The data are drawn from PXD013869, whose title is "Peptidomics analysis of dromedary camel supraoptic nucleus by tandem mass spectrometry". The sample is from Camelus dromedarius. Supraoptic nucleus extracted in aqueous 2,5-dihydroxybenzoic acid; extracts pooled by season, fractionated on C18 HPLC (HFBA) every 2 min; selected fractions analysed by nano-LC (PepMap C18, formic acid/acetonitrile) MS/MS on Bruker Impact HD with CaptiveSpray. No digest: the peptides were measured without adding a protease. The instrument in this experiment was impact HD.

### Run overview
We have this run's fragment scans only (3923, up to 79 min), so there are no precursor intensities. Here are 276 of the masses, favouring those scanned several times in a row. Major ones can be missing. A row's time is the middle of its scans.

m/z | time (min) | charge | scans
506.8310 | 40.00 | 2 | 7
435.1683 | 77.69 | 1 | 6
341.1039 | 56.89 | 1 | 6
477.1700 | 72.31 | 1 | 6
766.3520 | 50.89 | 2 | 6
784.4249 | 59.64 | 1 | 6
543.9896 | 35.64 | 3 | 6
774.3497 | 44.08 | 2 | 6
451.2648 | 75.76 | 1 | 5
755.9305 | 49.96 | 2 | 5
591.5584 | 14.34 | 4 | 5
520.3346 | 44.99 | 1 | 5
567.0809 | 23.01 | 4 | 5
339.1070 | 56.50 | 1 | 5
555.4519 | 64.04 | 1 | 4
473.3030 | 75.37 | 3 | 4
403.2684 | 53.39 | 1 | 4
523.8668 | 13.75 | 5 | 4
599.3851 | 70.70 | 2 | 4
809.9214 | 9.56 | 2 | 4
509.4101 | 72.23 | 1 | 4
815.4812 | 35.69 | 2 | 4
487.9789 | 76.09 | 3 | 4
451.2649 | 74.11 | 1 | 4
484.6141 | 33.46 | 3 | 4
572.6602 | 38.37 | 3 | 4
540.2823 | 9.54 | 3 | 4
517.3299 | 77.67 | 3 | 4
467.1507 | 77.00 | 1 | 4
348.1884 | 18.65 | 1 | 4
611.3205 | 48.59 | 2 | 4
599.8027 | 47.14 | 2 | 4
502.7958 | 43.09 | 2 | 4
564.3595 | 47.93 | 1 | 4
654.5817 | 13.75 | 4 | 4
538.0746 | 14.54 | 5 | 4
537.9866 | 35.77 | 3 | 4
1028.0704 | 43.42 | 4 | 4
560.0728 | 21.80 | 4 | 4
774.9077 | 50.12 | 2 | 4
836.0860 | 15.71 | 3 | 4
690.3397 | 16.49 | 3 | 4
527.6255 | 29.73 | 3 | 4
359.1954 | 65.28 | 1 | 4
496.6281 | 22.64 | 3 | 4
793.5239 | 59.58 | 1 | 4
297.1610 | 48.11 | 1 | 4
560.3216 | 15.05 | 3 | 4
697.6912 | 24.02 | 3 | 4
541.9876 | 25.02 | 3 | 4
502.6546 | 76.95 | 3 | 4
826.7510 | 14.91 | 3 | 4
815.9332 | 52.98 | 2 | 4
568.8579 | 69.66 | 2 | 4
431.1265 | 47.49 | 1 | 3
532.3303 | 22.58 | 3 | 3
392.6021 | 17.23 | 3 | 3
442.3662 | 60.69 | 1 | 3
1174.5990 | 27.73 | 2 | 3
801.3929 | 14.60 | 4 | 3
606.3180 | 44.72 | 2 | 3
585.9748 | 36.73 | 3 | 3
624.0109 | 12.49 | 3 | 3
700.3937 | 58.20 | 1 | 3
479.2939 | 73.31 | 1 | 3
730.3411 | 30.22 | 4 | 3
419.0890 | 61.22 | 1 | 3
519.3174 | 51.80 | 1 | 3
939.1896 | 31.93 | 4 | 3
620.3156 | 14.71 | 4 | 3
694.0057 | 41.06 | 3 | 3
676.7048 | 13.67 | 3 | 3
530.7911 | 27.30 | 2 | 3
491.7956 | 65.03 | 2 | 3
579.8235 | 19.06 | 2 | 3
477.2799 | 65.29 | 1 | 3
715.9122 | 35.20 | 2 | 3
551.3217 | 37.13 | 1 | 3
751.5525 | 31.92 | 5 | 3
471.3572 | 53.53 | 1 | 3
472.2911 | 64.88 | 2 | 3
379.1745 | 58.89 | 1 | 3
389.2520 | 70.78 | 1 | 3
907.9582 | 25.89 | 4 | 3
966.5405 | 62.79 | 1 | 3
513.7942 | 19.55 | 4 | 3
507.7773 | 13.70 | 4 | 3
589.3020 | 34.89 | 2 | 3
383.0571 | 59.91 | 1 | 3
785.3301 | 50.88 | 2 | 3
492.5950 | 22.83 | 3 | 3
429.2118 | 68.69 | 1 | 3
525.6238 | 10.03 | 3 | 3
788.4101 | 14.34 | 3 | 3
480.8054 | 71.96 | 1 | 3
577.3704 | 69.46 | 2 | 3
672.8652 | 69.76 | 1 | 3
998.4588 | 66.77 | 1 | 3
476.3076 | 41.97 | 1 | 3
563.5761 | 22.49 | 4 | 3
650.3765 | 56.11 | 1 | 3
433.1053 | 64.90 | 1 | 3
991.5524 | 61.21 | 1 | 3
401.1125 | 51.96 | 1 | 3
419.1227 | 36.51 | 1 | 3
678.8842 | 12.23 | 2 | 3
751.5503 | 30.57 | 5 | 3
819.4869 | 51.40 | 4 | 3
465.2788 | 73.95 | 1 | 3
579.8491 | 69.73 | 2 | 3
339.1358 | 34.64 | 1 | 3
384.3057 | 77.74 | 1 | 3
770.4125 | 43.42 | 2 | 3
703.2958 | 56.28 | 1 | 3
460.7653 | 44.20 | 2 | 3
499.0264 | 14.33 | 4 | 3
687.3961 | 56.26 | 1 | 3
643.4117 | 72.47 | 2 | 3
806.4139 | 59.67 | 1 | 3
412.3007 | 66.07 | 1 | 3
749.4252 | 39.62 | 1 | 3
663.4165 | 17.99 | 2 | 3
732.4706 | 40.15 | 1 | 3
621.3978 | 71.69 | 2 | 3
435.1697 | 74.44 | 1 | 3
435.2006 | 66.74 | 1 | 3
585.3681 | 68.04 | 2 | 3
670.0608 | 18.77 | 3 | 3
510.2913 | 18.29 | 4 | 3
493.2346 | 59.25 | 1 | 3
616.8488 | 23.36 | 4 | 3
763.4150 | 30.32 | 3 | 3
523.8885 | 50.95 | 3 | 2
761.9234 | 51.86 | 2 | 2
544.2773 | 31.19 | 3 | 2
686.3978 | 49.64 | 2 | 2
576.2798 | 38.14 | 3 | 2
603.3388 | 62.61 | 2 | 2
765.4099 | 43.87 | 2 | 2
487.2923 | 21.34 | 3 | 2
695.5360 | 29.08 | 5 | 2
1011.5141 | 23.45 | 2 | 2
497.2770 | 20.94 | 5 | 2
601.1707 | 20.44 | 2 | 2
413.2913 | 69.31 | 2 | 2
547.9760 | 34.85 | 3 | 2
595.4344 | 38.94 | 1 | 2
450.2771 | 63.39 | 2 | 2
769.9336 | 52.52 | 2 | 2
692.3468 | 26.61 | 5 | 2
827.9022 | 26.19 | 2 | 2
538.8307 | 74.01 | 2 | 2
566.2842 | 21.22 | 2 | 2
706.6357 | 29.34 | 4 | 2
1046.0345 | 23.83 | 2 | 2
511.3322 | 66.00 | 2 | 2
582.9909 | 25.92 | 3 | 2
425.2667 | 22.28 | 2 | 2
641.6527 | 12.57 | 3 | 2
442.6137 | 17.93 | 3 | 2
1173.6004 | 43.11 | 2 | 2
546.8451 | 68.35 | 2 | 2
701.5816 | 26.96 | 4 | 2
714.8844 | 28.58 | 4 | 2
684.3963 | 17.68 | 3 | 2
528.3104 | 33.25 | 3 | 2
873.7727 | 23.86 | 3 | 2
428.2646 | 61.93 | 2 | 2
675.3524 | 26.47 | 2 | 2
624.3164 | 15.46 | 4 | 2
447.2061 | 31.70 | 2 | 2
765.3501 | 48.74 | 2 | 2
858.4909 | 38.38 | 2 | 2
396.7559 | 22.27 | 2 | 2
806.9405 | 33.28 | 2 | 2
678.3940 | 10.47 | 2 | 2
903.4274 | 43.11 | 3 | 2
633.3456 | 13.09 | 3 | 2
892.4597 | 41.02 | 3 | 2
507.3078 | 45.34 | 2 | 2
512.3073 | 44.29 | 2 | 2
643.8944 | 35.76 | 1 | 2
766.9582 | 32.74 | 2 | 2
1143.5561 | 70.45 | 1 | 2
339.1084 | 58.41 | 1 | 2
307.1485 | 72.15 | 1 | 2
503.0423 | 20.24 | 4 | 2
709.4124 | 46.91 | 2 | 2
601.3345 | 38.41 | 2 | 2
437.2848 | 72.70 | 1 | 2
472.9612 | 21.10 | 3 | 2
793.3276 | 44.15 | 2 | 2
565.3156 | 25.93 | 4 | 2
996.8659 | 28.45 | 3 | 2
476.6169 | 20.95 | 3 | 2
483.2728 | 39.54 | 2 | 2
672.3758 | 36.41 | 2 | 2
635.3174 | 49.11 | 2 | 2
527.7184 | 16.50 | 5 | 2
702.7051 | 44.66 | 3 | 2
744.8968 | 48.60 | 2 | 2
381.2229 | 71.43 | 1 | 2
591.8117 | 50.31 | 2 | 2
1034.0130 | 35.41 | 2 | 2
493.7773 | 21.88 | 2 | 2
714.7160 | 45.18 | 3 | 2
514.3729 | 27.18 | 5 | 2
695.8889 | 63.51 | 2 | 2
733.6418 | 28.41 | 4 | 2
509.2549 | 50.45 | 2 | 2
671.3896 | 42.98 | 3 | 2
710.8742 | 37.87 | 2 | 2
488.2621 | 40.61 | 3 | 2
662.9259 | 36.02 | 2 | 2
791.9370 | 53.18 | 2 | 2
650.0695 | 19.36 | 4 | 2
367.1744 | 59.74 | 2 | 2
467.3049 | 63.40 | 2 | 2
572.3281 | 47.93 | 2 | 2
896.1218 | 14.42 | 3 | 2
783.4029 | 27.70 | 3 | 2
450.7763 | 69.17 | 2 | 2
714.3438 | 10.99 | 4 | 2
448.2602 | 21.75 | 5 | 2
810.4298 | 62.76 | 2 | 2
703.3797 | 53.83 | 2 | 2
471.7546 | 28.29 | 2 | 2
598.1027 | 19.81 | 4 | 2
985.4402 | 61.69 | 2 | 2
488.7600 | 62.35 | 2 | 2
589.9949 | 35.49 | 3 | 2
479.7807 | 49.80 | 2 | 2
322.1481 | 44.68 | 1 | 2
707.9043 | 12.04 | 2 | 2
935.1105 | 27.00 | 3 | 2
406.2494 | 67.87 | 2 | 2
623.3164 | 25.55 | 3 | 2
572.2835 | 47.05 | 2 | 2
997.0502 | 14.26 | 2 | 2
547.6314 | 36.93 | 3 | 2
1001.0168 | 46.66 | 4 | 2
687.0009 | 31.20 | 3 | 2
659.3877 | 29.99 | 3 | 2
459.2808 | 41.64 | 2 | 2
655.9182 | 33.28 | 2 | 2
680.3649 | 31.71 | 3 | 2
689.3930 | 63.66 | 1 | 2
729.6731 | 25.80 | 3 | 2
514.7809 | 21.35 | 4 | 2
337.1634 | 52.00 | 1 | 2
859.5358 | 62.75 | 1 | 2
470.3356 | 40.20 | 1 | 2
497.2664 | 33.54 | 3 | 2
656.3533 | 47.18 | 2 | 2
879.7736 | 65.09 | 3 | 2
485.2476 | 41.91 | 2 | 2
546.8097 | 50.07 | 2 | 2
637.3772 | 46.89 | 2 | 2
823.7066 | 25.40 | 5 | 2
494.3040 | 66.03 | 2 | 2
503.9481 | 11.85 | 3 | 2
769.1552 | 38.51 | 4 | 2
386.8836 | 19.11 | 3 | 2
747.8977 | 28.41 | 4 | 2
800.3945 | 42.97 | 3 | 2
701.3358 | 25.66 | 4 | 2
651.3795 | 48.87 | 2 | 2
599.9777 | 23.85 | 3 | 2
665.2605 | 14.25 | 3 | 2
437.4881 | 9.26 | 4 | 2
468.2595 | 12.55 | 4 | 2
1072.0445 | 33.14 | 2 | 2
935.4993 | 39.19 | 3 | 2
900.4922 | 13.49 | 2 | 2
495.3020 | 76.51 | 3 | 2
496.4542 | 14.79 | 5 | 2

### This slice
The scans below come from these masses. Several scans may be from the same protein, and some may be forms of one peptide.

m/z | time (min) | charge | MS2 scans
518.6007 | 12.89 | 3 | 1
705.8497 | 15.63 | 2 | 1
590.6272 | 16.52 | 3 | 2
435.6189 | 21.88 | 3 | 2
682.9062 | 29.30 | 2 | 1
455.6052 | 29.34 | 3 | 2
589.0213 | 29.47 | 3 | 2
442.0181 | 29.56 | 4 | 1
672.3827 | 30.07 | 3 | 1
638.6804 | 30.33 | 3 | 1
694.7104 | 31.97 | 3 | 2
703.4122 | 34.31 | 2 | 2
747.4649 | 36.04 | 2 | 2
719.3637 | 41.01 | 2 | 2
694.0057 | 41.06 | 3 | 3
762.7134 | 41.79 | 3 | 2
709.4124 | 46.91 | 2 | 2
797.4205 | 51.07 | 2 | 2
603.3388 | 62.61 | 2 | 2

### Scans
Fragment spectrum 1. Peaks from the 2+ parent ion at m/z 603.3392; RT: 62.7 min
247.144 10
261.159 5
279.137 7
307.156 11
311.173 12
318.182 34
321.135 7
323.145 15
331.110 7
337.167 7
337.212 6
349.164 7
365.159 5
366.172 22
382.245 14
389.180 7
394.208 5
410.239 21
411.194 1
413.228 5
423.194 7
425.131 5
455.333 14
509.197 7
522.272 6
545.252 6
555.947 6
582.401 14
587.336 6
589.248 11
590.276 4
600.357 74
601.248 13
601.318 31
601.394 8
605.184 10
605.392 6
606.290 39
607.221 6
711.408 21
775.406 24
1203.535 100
Peak identities: 279.14: y2 | 366.17: y3 | 522.27: y5 | 775.41: y8 | 247.14: b2 | 318.18: b3 | 711.41: y8-64
Candidate peptides: {"FVALPGVGVSM(ox)L": 0.99}
From: Cytochrome c oxidase subunit (Cadr_000028045, A0A5N4C8C2)

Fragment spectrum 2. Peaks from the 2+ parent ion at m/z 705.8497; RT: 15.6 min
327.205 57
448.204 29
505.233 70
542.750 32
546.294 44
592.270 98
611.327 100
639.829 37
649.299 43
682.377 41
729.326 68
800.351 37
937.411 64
Peak identities: 448.20: y4 | 505.23: y5 | 592.27: y6 | 729.33: y7 | 800.35: y8 | 937.41: y9 | 542.75: y10(2+) | 649.30: y12(2+) | 327.21: b3 | 611.33: b5 | 682.38: b6 | 546.29: b10(2+)
Candidate peptides: {"INVFHAHSGKEGD": 0.99}
From: Protein S100 (Cadr_000024771, A0A5N4CQ85)

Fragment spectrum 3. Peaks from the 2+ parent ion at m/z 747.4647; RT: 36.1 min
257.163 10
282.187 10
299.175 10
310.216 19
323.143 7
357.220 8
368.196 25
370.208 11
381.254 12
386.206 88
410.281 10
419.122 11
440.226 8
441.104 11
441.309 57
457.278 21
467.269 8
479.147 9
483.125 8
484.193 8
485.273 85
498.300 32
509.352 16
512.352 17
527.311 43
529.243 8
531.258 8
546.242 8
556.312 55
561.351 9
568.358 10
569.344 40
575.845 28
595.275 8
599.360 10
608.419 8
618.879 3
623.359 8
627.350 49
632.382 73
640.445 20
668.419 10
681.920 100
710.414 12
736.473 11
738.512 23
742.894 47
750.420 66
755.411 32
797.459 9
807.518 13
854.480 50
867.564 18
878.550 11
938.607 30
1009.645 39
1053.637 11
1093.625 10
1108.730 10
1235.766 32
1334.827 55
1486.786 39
Peak identities: 441.31: y4 | 512.35: y5 | 640.45: y6 | 867.56: y8 | 938.61: y9 | 1009.65: y10 | 1108.73: y11 | 257.16: b3 | 386.21: b4 | 485.27: b5 | 556.31: b6 | 627.35: b7 | 755.41: b8 | 854.48: b9 | 1053.64: b11 | 527.31: b11(2+) | 575.85: b12(2+) | 632.38: b13(2+) | 681.92: b14(2+) | 368.20: b4-18 | 467.27: b5-18 | 623.36: b13-18(2+) | 457.28: a5 | 599.36: a7 | 282.19: internal APL | 299.18: internal AQV | 310.22: internal PLV | 357.22: internal KEV | 370.21: internal VAAQ | 381.25: internal APLV | 410.28: internal KAPL
Candidate peptides: {"AGKEVAAQVKAPLVL": 0.99}
From: Parkinson disease protein 7 homolog (Cadr_000013169, A0A5N4DDL3)

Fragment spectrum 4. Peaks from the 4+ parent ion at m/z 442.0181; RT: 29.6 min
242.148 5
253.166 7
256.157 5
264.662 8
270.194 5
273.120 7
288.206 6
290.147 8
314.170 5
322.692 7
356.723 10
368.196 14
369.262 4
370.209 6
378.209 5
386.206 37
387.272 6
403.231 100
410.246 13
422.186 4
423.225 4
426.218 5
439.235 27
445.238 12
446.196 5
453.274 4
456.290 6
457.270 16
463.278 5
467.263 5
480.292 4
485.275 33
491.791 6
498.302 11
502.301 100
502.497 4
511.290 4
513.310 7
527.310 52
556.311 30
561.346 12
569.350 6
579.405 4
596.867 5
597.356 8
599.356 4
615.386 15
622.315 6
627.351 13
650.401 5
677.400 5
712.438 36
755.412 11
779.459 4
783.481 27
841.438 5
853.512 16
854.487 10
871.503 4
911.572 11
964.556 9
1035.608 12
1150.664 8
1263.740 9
Relative to scan 3, this peptide measures about 271.13 Da heavier. The peaks in common include scan 3's b4, b5, b6, b7, b8, b9 and b11(2+). Shifted by that mass: scan 3's y4 to 712.44 (y6 here), y5 to 783.48 (y7 here), y6 to 911.57 (y8 here).
Peak identities: 290.15: y2 | 403.23: y3 | 502.30: y4 | 615.39: y5 | 712.44: y6 | 356.72: y6(2+) | 783.48: y7 | 911.57: y8 | 456.29: y8(2+) | 386.21: b4 | 485.28: b5 | 556.31: b6 | 627.35: b7 | 755.41: b8 | 378.21: b8(2+) | 854.49: b9 | 491.79: b10(2+) | 527.31: b11(2+) | 1150.66: b12 | 1263.74: b13 | 273.12: y2-17 | 561.35: y10-17(2+) | 596.87: y11-17(2+) | 368.20: b4-18 | 467.26: b5-18 | 964.56: b10-18 | 1035.61: b11-18 | 599.36: a7 | 242.15: internal VAA | 270.19: internal LR | 369.26: internal VLR | 370.21: internal VAAQ | 579.41: internal PLVLR
Candidate peptides: {"AGKEVAAQVKAPLVLRD": 0.99}
From: Parkinson disease protein 7 homolog (Cadr_000013169, A0A5N4DDL3)

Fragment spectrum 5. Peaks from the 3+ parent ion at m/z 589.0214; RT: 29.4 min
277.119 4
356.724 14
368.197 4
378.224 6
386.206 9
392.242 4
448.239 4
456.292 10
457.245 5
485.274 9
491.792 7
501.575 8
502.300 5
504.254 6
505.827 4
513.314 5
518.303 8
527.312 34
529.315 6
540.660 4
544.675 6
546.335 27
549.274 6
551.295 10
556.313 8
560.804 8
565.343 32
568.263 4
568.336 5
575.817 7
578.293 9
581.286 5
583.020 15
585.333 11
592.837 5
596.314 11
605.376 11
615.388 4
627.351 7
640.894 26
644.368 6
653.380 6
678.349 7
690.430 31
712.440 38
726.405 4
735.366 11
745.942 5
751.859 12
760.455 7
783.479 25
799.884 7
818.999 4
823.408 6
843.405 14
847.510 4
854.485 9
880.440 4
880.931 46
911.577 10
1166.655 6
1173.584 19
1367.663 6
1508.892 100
The same neutral mass as scan 4, in a different charge state and at about the same time. Shared peaks include that scan's b11(2+), y4, y5, y6, y6(2+), y7, y8 and y8(2+).
Peak identities: 502.30: y4 | 615.39: y5 | 712.44: y6 | 356.72: y6(2+) | 783.48: y7 | 392.24: y7(2+) | 911.58: y8 | 456.29: y8(2+) | 505.83: y9(2+) | 605.38: y11(2+) | 640.89: y12(2+) | 690.43: y13(2+) | 1508.89: y14 | 819.00: y15(2+) | 546.34: y15(3+) | 847.51: y16(2+) | 565.34: y16(3+) | 386.21: b4 | 485.27: b5 | 556.31: b6 | 627.35: b7 | 854.49: b9 | 491.79: b10(2+) | 527.31: b11(2+) | 745.94: y14-18(2+) | 368.20: b4-18 | 518.30: b11-18(2+) | 583.02: p-18(3+)
Candidate peptides: {"AGKEVAAQVKAPLVLRD": 0.99}
From: Parkinson disease protein 7 homolog (Cadr_000013169, A0A5N4DDL3)

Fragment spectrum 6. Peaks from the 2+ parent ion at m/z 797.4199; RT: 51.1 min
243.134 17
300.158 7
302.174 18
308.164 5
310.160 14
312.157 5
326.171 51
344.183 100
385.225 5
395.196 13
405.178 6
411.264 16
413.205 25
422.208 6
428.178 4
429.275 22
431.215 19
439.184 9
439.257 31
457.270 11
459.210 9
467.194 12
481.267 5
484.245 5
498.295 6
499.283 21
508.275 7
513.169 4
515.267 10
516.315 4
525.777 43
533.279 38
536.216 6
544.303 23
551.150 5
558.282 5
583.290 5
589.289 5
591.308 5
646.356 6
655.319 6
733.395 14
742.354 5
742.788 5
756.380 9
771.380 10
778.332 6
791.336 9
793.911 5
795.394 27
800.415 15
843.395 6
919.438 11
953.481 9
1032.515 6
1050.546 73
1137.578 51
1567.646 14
Peak identities: 533.28: y4 | 646.36: y5 | 733.40: y6 | 953.48: y8 | 1050.55: y9 | 525.78: y9(2+) | 1137.58: y10 | 243.13: b2 | 344.18: b3 | 457.27: b4 | 544.30: b5 | 515.27: y4-18 | 1032.52: y9-18 | 326.17: b3-18 | 439.26: b4-18 | 429.28: a4 | 516.32: a5 | 302.17: internal TIS | 405.18: internal SPGY | 431.22: internal ETIS | 655.32: internal PGYSIH
Candidate peptides: {"LETISPGYSIHTYL": 0.99}
From: Glucosylceramidase (Cadr_000024714, A0A5N4CPA1)

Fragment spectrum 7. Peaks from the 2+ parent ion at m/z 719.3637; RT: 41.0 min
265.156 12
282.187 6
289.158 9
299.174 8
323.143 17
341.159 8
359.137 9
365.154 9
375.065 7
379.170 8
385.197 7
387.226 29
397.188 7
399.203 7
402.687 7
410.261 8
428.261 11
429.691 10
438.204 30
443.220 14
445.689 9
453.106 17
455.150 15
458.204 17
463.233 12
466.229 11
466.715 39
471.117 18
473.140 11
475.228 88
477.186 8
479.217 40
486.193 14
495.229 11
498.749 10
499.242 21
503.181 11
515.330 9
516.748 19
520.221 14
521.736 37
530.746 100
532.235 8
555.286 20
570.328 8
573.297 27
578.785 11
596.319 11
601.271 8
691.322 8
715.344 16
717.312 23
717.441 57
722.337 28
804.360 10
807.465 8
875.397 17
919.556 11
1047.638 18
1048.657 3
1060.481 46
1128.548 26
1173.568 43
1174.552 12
Peak identities: 265.16: y2 | 428.26: b4 | 804.36: b7 | 402.69: b7(2+) | 875.40: b8 | 438.20: b8(2+) | 466.72: b9(2+) | 1060.48: b10 | 530.75: b10(2+) | 1173.57: b11 | 282.19: b3-17 | 429.69: b8-17(2+) | 458.20: b9-17(2+) | 521.74: b10-18(2+) | 578.79: b11-17(2+) | 299.17: internal GQL | 1174.55: b11 iso1
Candidate peptides: {"GLKEM(ox)DNAGQLVF": 0.99}
From: Palmitoyl-protein thioesterase 1 (Cadr_000013713, A0A5N4DAU0)

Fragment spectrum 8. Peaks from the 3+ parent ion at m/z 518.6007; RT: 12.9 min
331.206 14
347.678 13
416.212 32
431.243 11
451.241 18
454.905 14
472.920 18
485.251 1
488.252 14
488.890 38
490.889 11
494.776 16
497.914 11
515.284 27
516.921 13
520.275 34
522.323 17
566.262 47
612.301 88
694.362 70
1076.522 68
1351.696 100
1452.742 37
Peak identities: 566.26: y4 | 694.36: y5 | 347.68: y5(2+) | 416.21: y6(2+) | 488.25: y8(2+) | 1076.52: y9 | 612.30: y10(2+) | 1351.70: y11 | 451.24: y11(3+) | 1452.74: y12 | 331.21: b3 | 494.78: b9(2+)
Candidate peptides: {"TTKFTGSHKERFD": 0.99}
From: Tubulin polymerization-promoting protein (Cadr_000003860, A0A5N4EBN2)

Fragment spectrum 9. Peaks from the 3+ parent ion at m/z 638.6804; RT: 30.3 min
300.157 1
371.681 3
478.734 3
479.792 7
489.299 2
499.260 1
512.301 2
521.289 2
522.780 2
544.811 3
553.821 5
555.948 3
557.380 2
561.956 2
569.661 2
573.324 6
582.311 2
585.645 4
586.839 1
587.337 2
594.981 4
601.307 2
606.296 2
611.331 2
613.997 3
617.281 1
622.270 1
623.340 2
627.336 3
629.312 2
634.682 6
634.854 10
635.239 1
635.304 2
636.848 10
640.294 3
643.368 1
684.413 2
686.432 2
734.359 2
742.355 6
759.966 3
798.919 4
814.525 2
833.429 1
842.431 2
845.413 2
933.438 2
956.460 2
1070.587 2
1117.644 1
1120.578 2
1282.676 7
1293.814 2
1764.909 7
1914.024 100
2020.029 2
Peak identities: 479.79: y9(2+) | 586.84: y11(2+) | 627.34: b6 | 742.36: b7 | 371.68: b7(2+) | 956.46: b9 | 478.73: b9(2+) | 798.92: b15(2+) | 842.43: b16(2+) | 833.43: b16-18(2+) | 1764.91: b17-18 | 1914.02: p
Candidate peptides: {"AREVGNDVDAGERVKSVL": 0.90}
From: Chondroitin sulfate proteoglycan 5 (Cadr_000020279, A0A5N4CZJ8)

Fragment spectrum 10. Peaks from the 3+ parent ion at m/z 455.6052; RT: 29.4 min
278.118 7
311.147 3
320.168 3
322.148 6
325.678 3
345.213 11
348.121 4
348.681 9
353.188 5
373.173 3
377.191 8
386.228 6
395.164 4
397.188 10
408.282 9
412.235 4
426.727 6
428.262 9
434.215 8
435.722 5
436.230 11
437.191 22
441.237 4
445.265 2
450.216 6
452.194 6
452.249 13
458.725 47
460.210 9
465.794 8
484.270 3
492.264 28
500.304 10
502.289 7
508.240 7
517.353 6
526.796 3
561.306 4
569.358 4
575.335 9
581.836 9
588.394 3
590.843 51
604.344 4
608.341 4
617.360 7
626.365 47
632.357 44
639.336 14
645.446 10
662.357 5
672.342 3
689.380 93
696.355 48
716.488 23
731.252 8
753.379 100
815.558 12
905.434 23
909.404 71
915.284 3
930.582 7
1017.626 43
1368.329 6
Peak identities: 517.35: y4 | 645.45: y5 | 716.49: y6 | 815.56: y7 | 408.28: y7(2+) | 930.58: y8 | 465.79: y8(2+) | 1017.63: y9 | 590.84: y10(2+) | 626.37: y11(2+) | 500.30: y9-18(2+) | 581.84: y10-18(2+) | 617.36: y11-18(2+) | 322.15: internal AYS | 373.17: internal SDVA
Candidate peptides: {"IAYSDVAKRLTK": 0.99}
From: Chloride intracellular channel protein 4 (Cadr_000013427, A0A5N4DD00)

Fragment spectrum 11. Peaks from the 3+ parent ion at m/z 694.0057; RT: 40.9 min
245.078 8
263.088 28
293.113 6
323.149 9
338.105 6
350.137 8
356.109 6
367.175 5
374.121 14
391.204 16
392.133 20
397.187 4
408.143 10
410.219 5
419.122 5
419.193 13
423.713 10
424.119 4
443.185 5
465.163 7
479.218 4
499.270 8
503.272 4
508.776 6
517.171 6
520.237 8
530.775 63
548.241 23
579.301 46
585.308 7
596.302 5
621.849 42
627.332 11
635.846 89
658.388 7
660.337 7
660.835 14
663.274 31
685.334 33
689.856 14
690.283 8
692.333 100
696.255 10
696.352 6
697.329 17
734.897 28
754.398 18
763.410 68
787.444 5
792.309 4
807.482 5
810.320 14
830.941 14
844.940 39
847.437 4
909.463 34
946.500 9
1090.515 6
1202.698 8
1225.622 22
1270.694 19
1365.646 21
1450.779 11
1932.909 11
Peak identities: 263.09: y2 | 392.13: y3 | 810.32: y7 | 499.27: b4 | 847.44: b7 | 946.50: b8 | 530.78: b9(2+) | 579.30: b10(2+) | 1270.69: b11 | 635.85: b11(2+) | 734.90: b13(2+) | 763.41: b14(2+) | 844.94: b15(2+) | 909.46: b16(2+) | 1932.91: b17 | 245.08: y2-18 | 374.12: y3-18 | 792.31: y7-18 | 596.30: b5-17 | 627.33: b11-17(2+) | 1450.78: b13-18 | 754.40: b14-18(2+) | 293.11: internal YE | 350.14: internal GYE | 408.14: internal YED | 419.19: internal PTGY | 465.16: internal GYED | 548.24: internal PTGYE | 663.27: internal PTGYED
Candidate peptides: {"TLFHNPHVNPLPTGYEDE": 0.99}
From: Cytochrome c oxidase subunit (Cadr_000028045, A0A5N4C8C2)

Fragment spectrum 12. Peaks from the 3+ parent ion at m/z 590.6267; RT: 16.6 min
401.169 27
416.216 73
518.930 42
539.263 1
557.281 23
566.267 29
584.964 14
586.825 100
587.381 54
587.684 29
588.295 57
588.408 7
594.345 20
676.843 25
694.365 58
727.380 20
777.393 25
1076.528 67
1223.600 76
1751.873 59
Peak identities: 566.27: y4 | 416.22: y6(2+) | 1223.60: y10 | 777.39: y13(2+) | 694.37: b6 | 1076.53: b10 | 401.17: b4-18 | 584.96: p-17(3+)
Candidate peptides: {"TDTTKFTGSHKERFD": 0.90}
From: Tubulin polymerization-promoting protein (Cadr_000003860, A0A5N4EBN2)

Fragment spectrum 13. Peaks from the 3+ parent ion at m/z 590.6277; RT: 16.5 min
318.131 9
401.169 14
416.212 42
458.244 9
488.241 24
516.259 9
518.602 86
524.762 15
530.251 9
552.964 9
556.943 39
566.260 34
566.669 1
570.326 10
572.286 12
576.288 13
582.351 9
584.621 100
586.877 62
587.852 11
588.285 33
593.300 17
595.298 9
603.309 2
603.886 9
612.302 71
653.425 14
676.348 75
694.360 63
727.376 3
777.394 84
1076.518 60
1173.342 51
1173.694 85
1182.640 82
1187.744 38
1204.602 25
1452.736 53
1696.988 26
The same precursor as scan 12 and at about the same time. Recurring here: that scan's b6, b10, y4, y6(2+) and y13(2+).
Peak identities: 566.26: y4 | 416.21: y6(2+) | 488.24: y8(2+) | 612.30: y10(2+) | 676.35: y11(2+) | 1452.74: y12 | 777.39: y13(2+) | 518.60: y13(3+) | 556.94: y14(3+) | 318.13: b3 | 694.36: b6 | 1076.52: b10 | 1204.60: b11 | 401.17: b4-18 | 530.25: b5-17 | 584.62: p-18(3+)
Candidate peptides: {"TDTTKFTGSHKERFD": 0.99}
From: Tubulin polymerization-promoting protein (Cadr_000003860, A0A5N4EBN2)

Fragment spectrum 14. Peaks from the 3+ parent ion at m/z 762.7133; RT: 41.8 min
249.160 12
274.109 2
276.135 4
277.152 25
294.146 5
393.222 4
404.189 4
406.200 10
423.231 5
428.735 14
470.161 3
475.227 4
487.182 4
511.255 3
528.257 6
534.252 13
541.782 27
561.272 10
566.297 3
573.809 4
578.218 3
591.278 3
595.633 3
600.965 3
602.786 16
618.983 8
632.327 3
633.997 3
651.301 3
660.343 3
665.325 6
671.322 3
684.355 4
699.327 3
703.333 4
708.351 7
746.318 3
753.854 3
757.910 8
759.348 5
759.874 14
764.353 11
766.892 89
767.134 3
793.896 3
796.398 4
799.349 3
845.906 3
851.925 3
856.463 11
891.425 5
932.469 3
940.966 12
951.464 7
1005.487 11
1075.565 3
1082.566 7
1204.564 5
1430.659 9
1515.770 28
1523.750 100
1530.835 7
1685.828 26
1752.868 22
Peak identities: 561.27: y4 | 660.34: y5 | 856.46: y7 | 428.74: y7(2+) | 1082.57: y9 | 541.78: y9(2+) | 1523.75: y13 | 1752.87: y16 | 940.97: y17(2+) | 1005.49: y18(2+) | 708.35: y19(3+) | 277.15: b2 | 406.20: b3 | 534.25: b4 | 591.28: b5 | 1204.56: b11 | 602.79: b11(2+) | 651.30: b12(2+) | 1430.66: b13 | 764.35: b14(2+) | 932.47: y17-17(2+) | 746.32: b7-17 | 249.16: a2 | 423.23: internal PEPV
Candidate peptides: {"YLEQGGDPSKEPEPVVHYEI": 0.99}
From: NADH dehydrogenase [ubiquinone] 1 beta subcomplex subunit 8 (Cadr_000009437, A0A5N4DKV3)

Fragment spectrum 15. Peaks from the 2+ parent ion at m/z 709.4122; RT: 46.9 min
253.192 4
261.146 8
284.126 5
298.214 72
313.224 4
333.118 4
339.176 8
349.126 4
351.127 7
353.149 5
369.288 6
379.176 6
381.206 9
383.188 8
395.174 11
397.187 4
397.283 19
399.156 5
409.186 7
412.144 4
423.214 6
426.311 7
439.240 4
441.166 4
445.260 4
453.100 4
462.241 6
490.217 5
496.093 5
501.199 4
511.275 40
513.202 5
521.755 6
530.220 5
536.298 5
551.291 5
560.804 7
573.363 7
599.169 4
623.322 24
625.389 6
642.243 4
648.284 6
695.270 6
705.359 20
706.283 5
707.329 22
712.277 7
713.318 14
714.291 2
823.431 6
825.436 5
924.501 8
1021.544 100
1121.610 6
Peak identities: 439.24: y3 | 623.32: y5 | 823.43: y7 | 924.50: y8 | 1021.54: y9 | 511.28: y9(2+) | 560.80: y10(2+) | 298.21: b3 | 397.28: b4 | 369.29: a4
Candidate peptides: {"AIIVPTLSPSTRY": 0.99}
From: NADH dehydrogenase [ubiquinone] 1 alpha subcomplex subunit 3 (Cadr_000012181, A0A5N4DVI5)

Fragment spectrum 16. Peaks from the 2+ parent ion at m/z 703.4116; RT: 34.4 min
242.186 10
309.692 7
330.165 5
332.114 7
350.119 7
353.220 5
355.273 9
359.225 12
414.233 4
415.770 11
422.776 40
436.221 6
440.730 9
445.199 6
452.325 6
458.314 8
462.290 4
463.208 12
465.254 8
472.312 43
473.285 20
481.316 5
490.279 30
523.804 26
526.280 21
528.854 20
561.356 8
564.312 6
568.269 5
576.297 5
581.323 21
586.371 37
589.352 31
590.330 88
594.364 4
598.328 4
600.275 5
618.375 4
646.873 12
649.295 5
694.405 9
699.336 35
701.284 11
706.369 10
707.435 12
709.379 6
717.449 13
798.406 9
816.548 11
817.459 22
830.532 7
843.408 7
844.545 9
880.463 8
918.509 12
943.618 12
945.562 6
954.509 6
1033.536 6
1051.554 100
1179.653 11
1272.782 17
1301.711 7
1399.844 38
Peak identities: 350.12: y3 | 463.21: y4 | 699.34: y6 | 798.41: y7 | 954.51: y9 | 1051.55: y10 | 526.28: y10(2+) | 1179.65: y11 | 590.33: y11(2+) | 646.87: y12(2+) | 355.27: b3 | 452.33: b4 | 844.55: b8 | 422.78: b8(2+) | 943.62: b9 | 472.31: b9(2+) | 528.85: b10(2+) | 586.37: b11(2+) | 1272.78: b12 | 332.11: y3-18 | 445.20: y4-18 | 1033.54: y10-18 | 581.32: y11-18(2+) | 816.55: a8 | 694.41: p-18(2+) | 242.19: internal LK | 330.17: internal IDT | 353.22: internal PGVV | 465.25: internal HVID | 490.28: internal PGVVH | 589.35: internal PGVVHV
Candidate peptides: {"ILKPGVVHVIDTD": 0.99}
From: Aquaporin-4 (Cadr_000028501, A0A5N4CHE4)

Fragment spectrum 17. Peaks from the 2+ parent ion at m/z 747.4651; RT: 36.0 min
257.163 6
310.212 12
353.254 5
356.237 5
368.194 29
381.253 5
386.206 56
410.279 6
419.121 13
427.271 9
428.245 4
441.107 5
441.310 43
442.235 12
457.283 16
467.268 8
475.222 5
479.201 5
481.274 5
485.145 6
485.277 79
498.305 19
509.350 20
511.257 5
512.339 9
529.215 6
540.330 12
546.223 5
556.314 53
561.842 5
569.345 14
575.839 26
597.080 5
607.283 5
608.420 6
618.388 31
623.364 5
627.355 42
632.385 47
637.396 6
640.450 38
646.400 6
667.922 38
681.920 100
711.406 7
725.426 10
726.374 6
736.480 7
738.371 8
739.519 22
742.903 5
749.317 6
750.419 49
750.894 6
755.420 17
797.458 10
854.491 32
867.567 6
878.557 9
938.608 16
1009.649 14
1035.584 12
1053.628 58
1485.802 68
Same precursor as scan 3 and at about the same time. The peaks in common include that scan's b13(2+), b14(2+), y4, y5, y6, y8, y9 and y10.
Peak identities: 441.31: y4 | 512.34: y5 | 640.45: y6 | 739.52: y7 | 867.57: y8 | 938.61: y9 | 1009.65: y10 | 257.16: b3 | 386.21: b4 | 485.28: b5 | 556.31: b6 | 627.36: b7 | 755.42: b8 | 854.49: b9 | 1053.63: b11 | 575.84: b12(2+) | 632.39: b13(2+) | 681.92: b14(2+) | 368.19: b4-18 | 467.27: b5-18 | 738.37: b8-17 | 1035.58: b11-18 | 623.36: b13-18(2+) | 457.28: a5 | 310.21: internal PLV | 356.24: internal QVK | 381.25: internal APLV | 410.28: internal KAPL | 427.27: internal AQVK
Candidate peptides: {"AGKEVAAQVKAPLVL": 0.99}
From: Parkinson disease protein 7 homolog (Cadr_000013169, A0A5N4DDL3)

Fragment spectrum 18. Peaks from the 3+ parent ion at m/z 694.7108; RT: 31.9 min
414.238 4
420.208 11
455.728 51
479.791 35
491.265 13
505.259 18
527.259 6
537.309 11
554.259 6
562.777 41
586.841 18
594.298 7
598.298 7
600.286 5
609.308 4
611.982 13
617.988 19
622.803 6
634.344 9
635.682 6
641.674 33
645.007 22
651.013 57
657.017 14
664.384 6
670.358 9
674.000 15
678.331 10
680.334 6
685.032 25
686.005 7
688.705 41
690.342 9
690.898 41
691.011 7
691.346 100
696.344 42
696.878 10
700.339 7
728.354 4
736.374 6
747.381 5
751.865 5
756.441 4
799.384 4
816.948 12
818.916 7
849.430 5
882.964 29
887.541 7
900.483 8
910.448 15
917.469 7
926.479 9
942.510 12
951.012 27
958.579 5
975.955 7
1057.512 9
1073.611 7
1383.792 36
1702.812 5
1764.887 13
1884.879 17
Against scan 9, this peptide measures about 168.09 Da heavier. Shared peaks include scan 9's y9(2+) and y11(2+). Shifted by that mass, divided by the ion's charge: scan 9's b7 to 910.45 (b9 here), b7(2+) to 455.73 (b9(2+) here), b9(2+) to 562.78 (b11(2+) here), b15(2+) to 882.96 (b17(2+) here), b16(2+) to 926.48 (b18(2+) here).
Peak identities: 887.54: y8 | 958.58: y9 | 479.79: y9(2+) | 1073.61: y10 | 537.31: y10(2+) | 586.84: y11(2+) | 910.45: b9 | 455.73: b9(2+) | 505.26: b10(2+) | 562.78: b11(2+) | 598.30: b12(2+) | 818.92: b16(2+) | 882.96: b17(2+) | 926.48: b18(2+) | 554.26: b11-17(2+) | 917.47: b18-18(2+) | 688.71: p-18(3+)
Candidate peptides: {"APAREVGNDVDAGERVKSVL": 0.90}
From: Chondroitin sulfate proteoglycan 5 (Cadr_000020279, A0A5N4CZJ8)

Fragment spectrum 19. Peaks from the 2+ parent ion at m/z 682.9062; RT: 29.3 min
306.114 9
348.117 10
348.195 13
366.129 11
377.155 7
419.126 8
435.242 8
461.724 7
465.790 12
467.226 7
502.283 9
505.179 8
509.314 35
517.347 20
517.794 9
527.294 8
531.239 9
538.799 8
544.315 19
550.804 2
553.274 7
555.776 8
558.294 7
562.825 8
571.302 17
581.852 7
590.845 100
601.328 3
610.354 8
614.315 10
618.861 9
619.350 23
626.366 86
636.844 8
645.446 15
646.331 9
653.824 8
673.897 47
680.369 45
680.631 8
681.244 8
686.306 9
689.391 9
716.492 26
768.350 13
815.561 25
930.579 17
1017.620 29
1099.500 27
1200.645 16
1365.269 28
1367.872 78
Same neutral mass as scan 10, at another charge and at about the same time. Recurring here: that scan's y5, y6, y7, y8, y8(2+), y9, y10(2+) and y11(2+).
Peak identities: 517.35: y4 | 645.45: y5 | 716.49: y6 | 815.56: y7 | 930.58: y8 | 465.79: y8(2+) | 1017.62: y9 | 509.31: y9(2+) | 590.85: y10(2+) | 626.37: y11(2+) | 348.20: b3 | 581.85: y10-18(2+) | 550.80: b10-17(2+) | 601.33: b11-17(2+) | 673.90: p-18(2+) | 366.13: internal YSD
Candidate peptides: {"IAYSDVAKRLTK": 0.99}
From: Chloride intracellular channel protein 4 (Cadr_000013427, A0A5N4DD00)

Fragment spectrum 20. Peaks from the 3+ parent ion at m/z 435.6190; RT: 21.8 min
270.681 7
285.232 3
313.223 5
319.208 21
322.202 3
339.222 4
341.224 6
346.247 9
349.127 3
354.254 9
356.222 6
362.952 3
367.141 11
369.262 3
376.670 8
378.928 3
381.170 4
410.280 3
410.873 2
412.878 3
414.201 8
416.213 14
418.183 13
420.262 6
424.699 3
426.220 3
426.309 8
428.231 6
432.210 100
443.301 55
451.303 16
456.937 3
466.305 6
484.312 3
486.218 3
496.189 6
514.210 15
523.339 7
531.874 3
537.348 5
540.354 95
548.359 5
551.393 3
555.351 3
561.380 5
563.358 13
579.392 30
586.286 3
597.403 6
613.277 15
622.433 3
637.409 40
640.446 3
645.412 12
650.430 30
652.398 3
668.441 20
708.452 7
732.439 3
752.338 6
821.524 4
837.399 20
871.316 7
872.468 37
Peak identities: 346.25: y3 | 443.30: y4 | 540.35: y5 | 270.68: y5(2+) | 637.41: y6 | 319.21: y6(2+) | 708.45: y7 | 821.52: y8 | 356.22: b3 | 484.31: b4 | 597.40: b5 | 668.44: b6 | 466.31: b4-18 | 579.39: b5-18 | 650.43: b6-18 | 640.45: a6 | 313.22: internal KLA | 354.25: internal PKK | 410.28: internal KLAP | 420.26: internal PPPK | 426.31: internal IKLA | 451.30: internal PPKK | 548.36: internal PPPKK
Candidate peptides: {"EIIKLAPPPKKA": 0.99}
From: Astrocytic phosphoprotein PEA-15 (Cadr_000024562, A0A5N4CP08)

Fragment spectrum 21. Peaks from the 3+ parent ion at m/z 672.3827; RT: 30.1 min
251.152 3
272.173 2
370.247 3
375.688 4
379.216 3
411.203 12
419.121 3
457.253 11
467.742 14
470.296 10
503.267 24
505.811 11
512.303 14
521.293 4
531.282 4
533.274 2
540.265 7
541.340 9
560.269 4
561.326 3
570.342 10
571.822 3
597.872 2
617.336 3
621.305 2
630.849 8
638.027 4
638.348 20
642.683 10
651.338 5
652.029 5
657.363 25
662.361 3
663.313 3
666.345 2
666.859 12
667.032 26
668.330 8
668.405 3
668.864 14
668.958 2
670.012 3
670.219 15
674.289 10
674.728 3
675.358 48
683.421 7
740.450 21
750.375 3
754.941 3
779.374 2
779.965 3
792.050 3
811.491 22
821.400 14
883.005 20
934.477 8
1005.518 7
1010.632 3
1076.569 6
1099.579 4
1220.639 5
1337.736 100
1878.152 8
Peak identities: 272.17: y2 | 457.25: y4 | 570.34: y5 | 683.42: y6 | 740.45: y7 | 811.49: y8 | 470.30: y9(2+) | 1010.63: y10 | 505.81: y10(2+) | 541.34: y11(2+) | 597.87: y12(2+) | 754.94: y15(2+) | 883.01: y17(2+) | 251.15: b2 | 379.22: b3 | 621.31: b5 | 750.38: b6 | 375.69: b6(2+) | 821.40: b7 | 411.20: b7(2+) | 934.48: b8 | 467.74: b8(2+) | 1005.52: b9 | 503.27: b9(2+) | 1076.57: b10 | 638.35: b12(2+) | 666.86: b13(2+) | 779.97: b15(2+) | 370.25: internal KAGL
Candidate peptides: {"HIQQNEALAAKAGLLGQPR": 0.99}
From: Mitochondrial import inner membrane translocase subunit (Cadr_000006031, A0A5N4E156)

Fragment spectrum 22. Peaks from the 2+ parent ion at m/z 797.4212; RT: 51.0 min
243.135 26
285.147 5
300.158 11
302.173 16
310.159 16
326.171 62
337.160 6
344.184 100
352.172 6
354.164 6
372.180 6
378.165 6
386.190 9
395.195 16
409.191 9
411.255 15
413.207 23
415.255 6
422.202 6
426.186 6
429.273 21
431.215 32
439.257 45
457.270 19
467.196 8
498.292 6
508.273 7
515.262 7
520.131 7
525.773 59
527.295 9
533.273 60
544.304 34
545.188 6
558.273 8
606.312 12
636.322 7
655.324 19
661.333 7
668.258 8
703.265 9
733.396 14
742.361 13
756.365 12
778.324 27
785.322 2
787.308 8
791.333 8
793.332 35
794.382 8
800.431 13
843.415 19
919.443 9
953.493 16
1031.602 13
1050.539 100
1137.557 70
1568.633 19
Same precursor as scan 6 and at about the same time. Recurring here: scan 6's b4, b5, y4, y6, y8, y9, y9(2+) and y10.
Peak identities: 533.27: y4 | 733.40: y6 | 953.49: y8 | 1050.54: y9 | 525.77: y9(2+) | 1137.56: y10 | 243.14: b2 | 344.18: b3 | 457.27: b4 | 544.30: b5 | 515.26: y4-18 | 326.17: b3-18 | 439.26: b4-18 | 429.27: a4 | 302.17: internal TIS | 431.22: internal ETIS | 655.32: internal PGYSIH
Candidate peptides: {"LETISPGYSIHTYL": 0.99}
From: Glucosylceramidase (Cadr_000024714, A0A5N4CPA1)

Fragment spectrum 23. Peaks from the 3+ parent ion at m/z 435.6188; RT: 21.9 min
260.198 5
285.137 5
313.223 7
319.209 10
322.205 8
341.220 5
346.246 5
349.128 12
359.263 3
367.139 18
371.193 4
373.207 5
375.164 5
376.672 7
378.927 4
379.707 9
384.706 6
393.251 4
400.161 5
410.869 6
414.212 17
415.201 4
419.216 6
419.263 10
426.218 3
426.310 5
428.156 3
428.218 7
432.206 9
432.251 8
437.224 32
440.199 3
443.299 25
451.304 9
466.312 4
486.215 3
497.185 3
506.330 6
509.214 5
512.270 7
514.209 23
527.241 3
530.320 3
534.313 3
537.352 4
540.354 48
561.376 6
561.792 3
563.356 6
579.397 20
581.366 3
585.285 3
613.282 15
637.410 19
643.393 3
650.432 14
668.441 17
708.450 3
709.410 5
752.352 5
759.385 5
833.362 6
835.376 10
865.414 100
The same precursor as scan 20 and at about the same time. The peaks in common include scan 20's b6, y3, y4, y5, y6, y6(2+) and y7.
Peak identities: 346.25: y3 | 443.30: y4 | 540.35: y5 | 637.41: y6 | 319.21: y6(2+) | 708.45: y7 | 668.44: b6 | 466.31: b4-18 | 579.40: b5-18 | 650.43: b6-18 | 313.22: internal KLA | 426.31: internal IKLA | 451.30: internal PPKK
Candidate peptides: {"EIIKLAPPPKKA": 0.90}
From: Astrocytic phosphoprotein PEA-15 (Cadr_000024562, A0A5N4CP08)

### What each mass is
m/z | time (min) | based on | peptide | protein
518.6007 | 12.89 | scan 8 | TTKFTGSHKERFD | Tubulin polymerization-promoting protein (A0A5N4EBN2)
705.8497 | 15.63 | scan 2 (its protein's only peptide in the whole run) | INVFHAHSGKEGD | Protein S100 (A0A5N4CQ85) (rests on one peptide)
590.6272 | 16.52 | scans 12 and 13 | TDTTKFTGSHKERFD | Tubulin polymerization-promoting protein (A0A5N4EBN2)
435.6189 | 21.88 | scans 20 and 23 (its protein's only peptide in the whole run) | EIIKLAPPPKKA | Astrocytic phosphoprotein PEA-15 (A0A5N4CP08) (rests on one peptide)
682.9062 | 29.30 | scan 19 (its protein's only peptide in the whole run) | IAYSDVAKRLTK | Chloride intracellular channel protein 4 (A0A5N4DD00) (rests on one peptide)
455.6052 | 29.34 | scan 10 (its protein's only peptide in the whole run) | IAYSDVAKRLTK | Chloride intracellular channel protein 4 (A0A5N4DD00) (rests on one peptide)
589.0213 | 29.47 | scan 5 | AGKEVAAQVKAPLVLRD | Parkinson disease protein 7 homolog (A0A5N4DDL3)
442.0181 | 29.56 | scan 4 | AGKEVAAQVKAPLVLRD | Parkinson disease protein 7 homolog (A0A5N4DDL3)
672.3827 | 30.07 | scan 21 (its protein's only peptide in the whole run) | HIQQNEALAAKAGLLGQPR | Mitochondrial import inner membrane translocase subunit (A0A5N4E156) (rests on one peptide)
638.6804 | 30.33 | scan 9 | AREVGNDVDAGERVKSVL | Chondroitin sulfate proteoglycan 5 (A0A5N4CZJ8)
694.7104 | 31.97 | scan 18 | APAREVGNDVDAGERVKSVL | Chondroitin sulfate proteoglycan 5 (A0A5N4CZJ8)
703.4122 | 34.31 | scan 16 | ILKPGVVHVIDTD | Aquaporin-4 (A0A5N4CHE4)
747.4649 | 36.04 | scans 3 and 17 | AGKEVAAQVKAPLVL | Parkinson disease protein 7 homolog (A0A5N4DDL3)
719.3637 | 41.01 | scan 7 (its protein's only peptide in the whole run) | GLKEM(ox)DNAGQLVF | Palmitoyl-protein thioesterase 1 (A0A5N4DAU0) (rests on one peptide)
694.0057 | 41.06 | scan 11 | TLFHNPHVNPLPTGYEDE | Cytochrome c oxidase subunit (A0A5N4C8C2)
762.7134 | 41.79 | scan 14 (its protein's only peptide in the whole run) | YLEQGGDPSKEPEPVVHYEI | NADH dehydrogenase [ubiquinone] 1 beta subcomplex subunit 8 (A0A5N4DKV3) (rests on one peptide)
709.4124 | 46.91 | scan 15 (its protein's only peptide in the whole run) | AIIVPTLSPSTRY | NADH dehydrogenase [ubiquinone] 1 alpha subcomplex subunit 3 (A0A5N4DVI5) (rests on one peptide)
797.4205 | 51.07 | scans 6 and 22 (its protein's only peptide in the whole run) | LETISPGYSIHTYL | Glucosylceramidase (A0A5N4CPA1) (rests on one peptide)
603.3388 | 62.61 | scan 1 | FVALPGVGVSM(ox)L | Cytochrome c oxidase subunit (A0A5N4C8C2)

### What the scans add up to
- Scans 1 and 11: 2 peptides of Cytochrome c oxidase subunit (Cadr_000028045, A0A5N4C8C2). These scans cover residues 43-54 and 91-108 of its 108 residues.
- Scans 3, 4, 5 and 17: 2 peptides of Parkinson disease protein 7 homolog (Cadr_000013169, A0A5N4DDL3). These scans cover residues 207-223 of its 223 residues.
- Scans 8, 12 and 13: 2 peptides of Tubulin polymerization-promoting protein (Cadr_000003860, A0A5N4EBN2). These scans cover residues 221-235 of its 273 residues.
- Scans 9 and 18: 2 peptides of Chondroitin sulfate proteoglycan 5 (Cadr_000020279, A0A5N4CZJ8). These scans cover residues 31-50 of its 572 residues.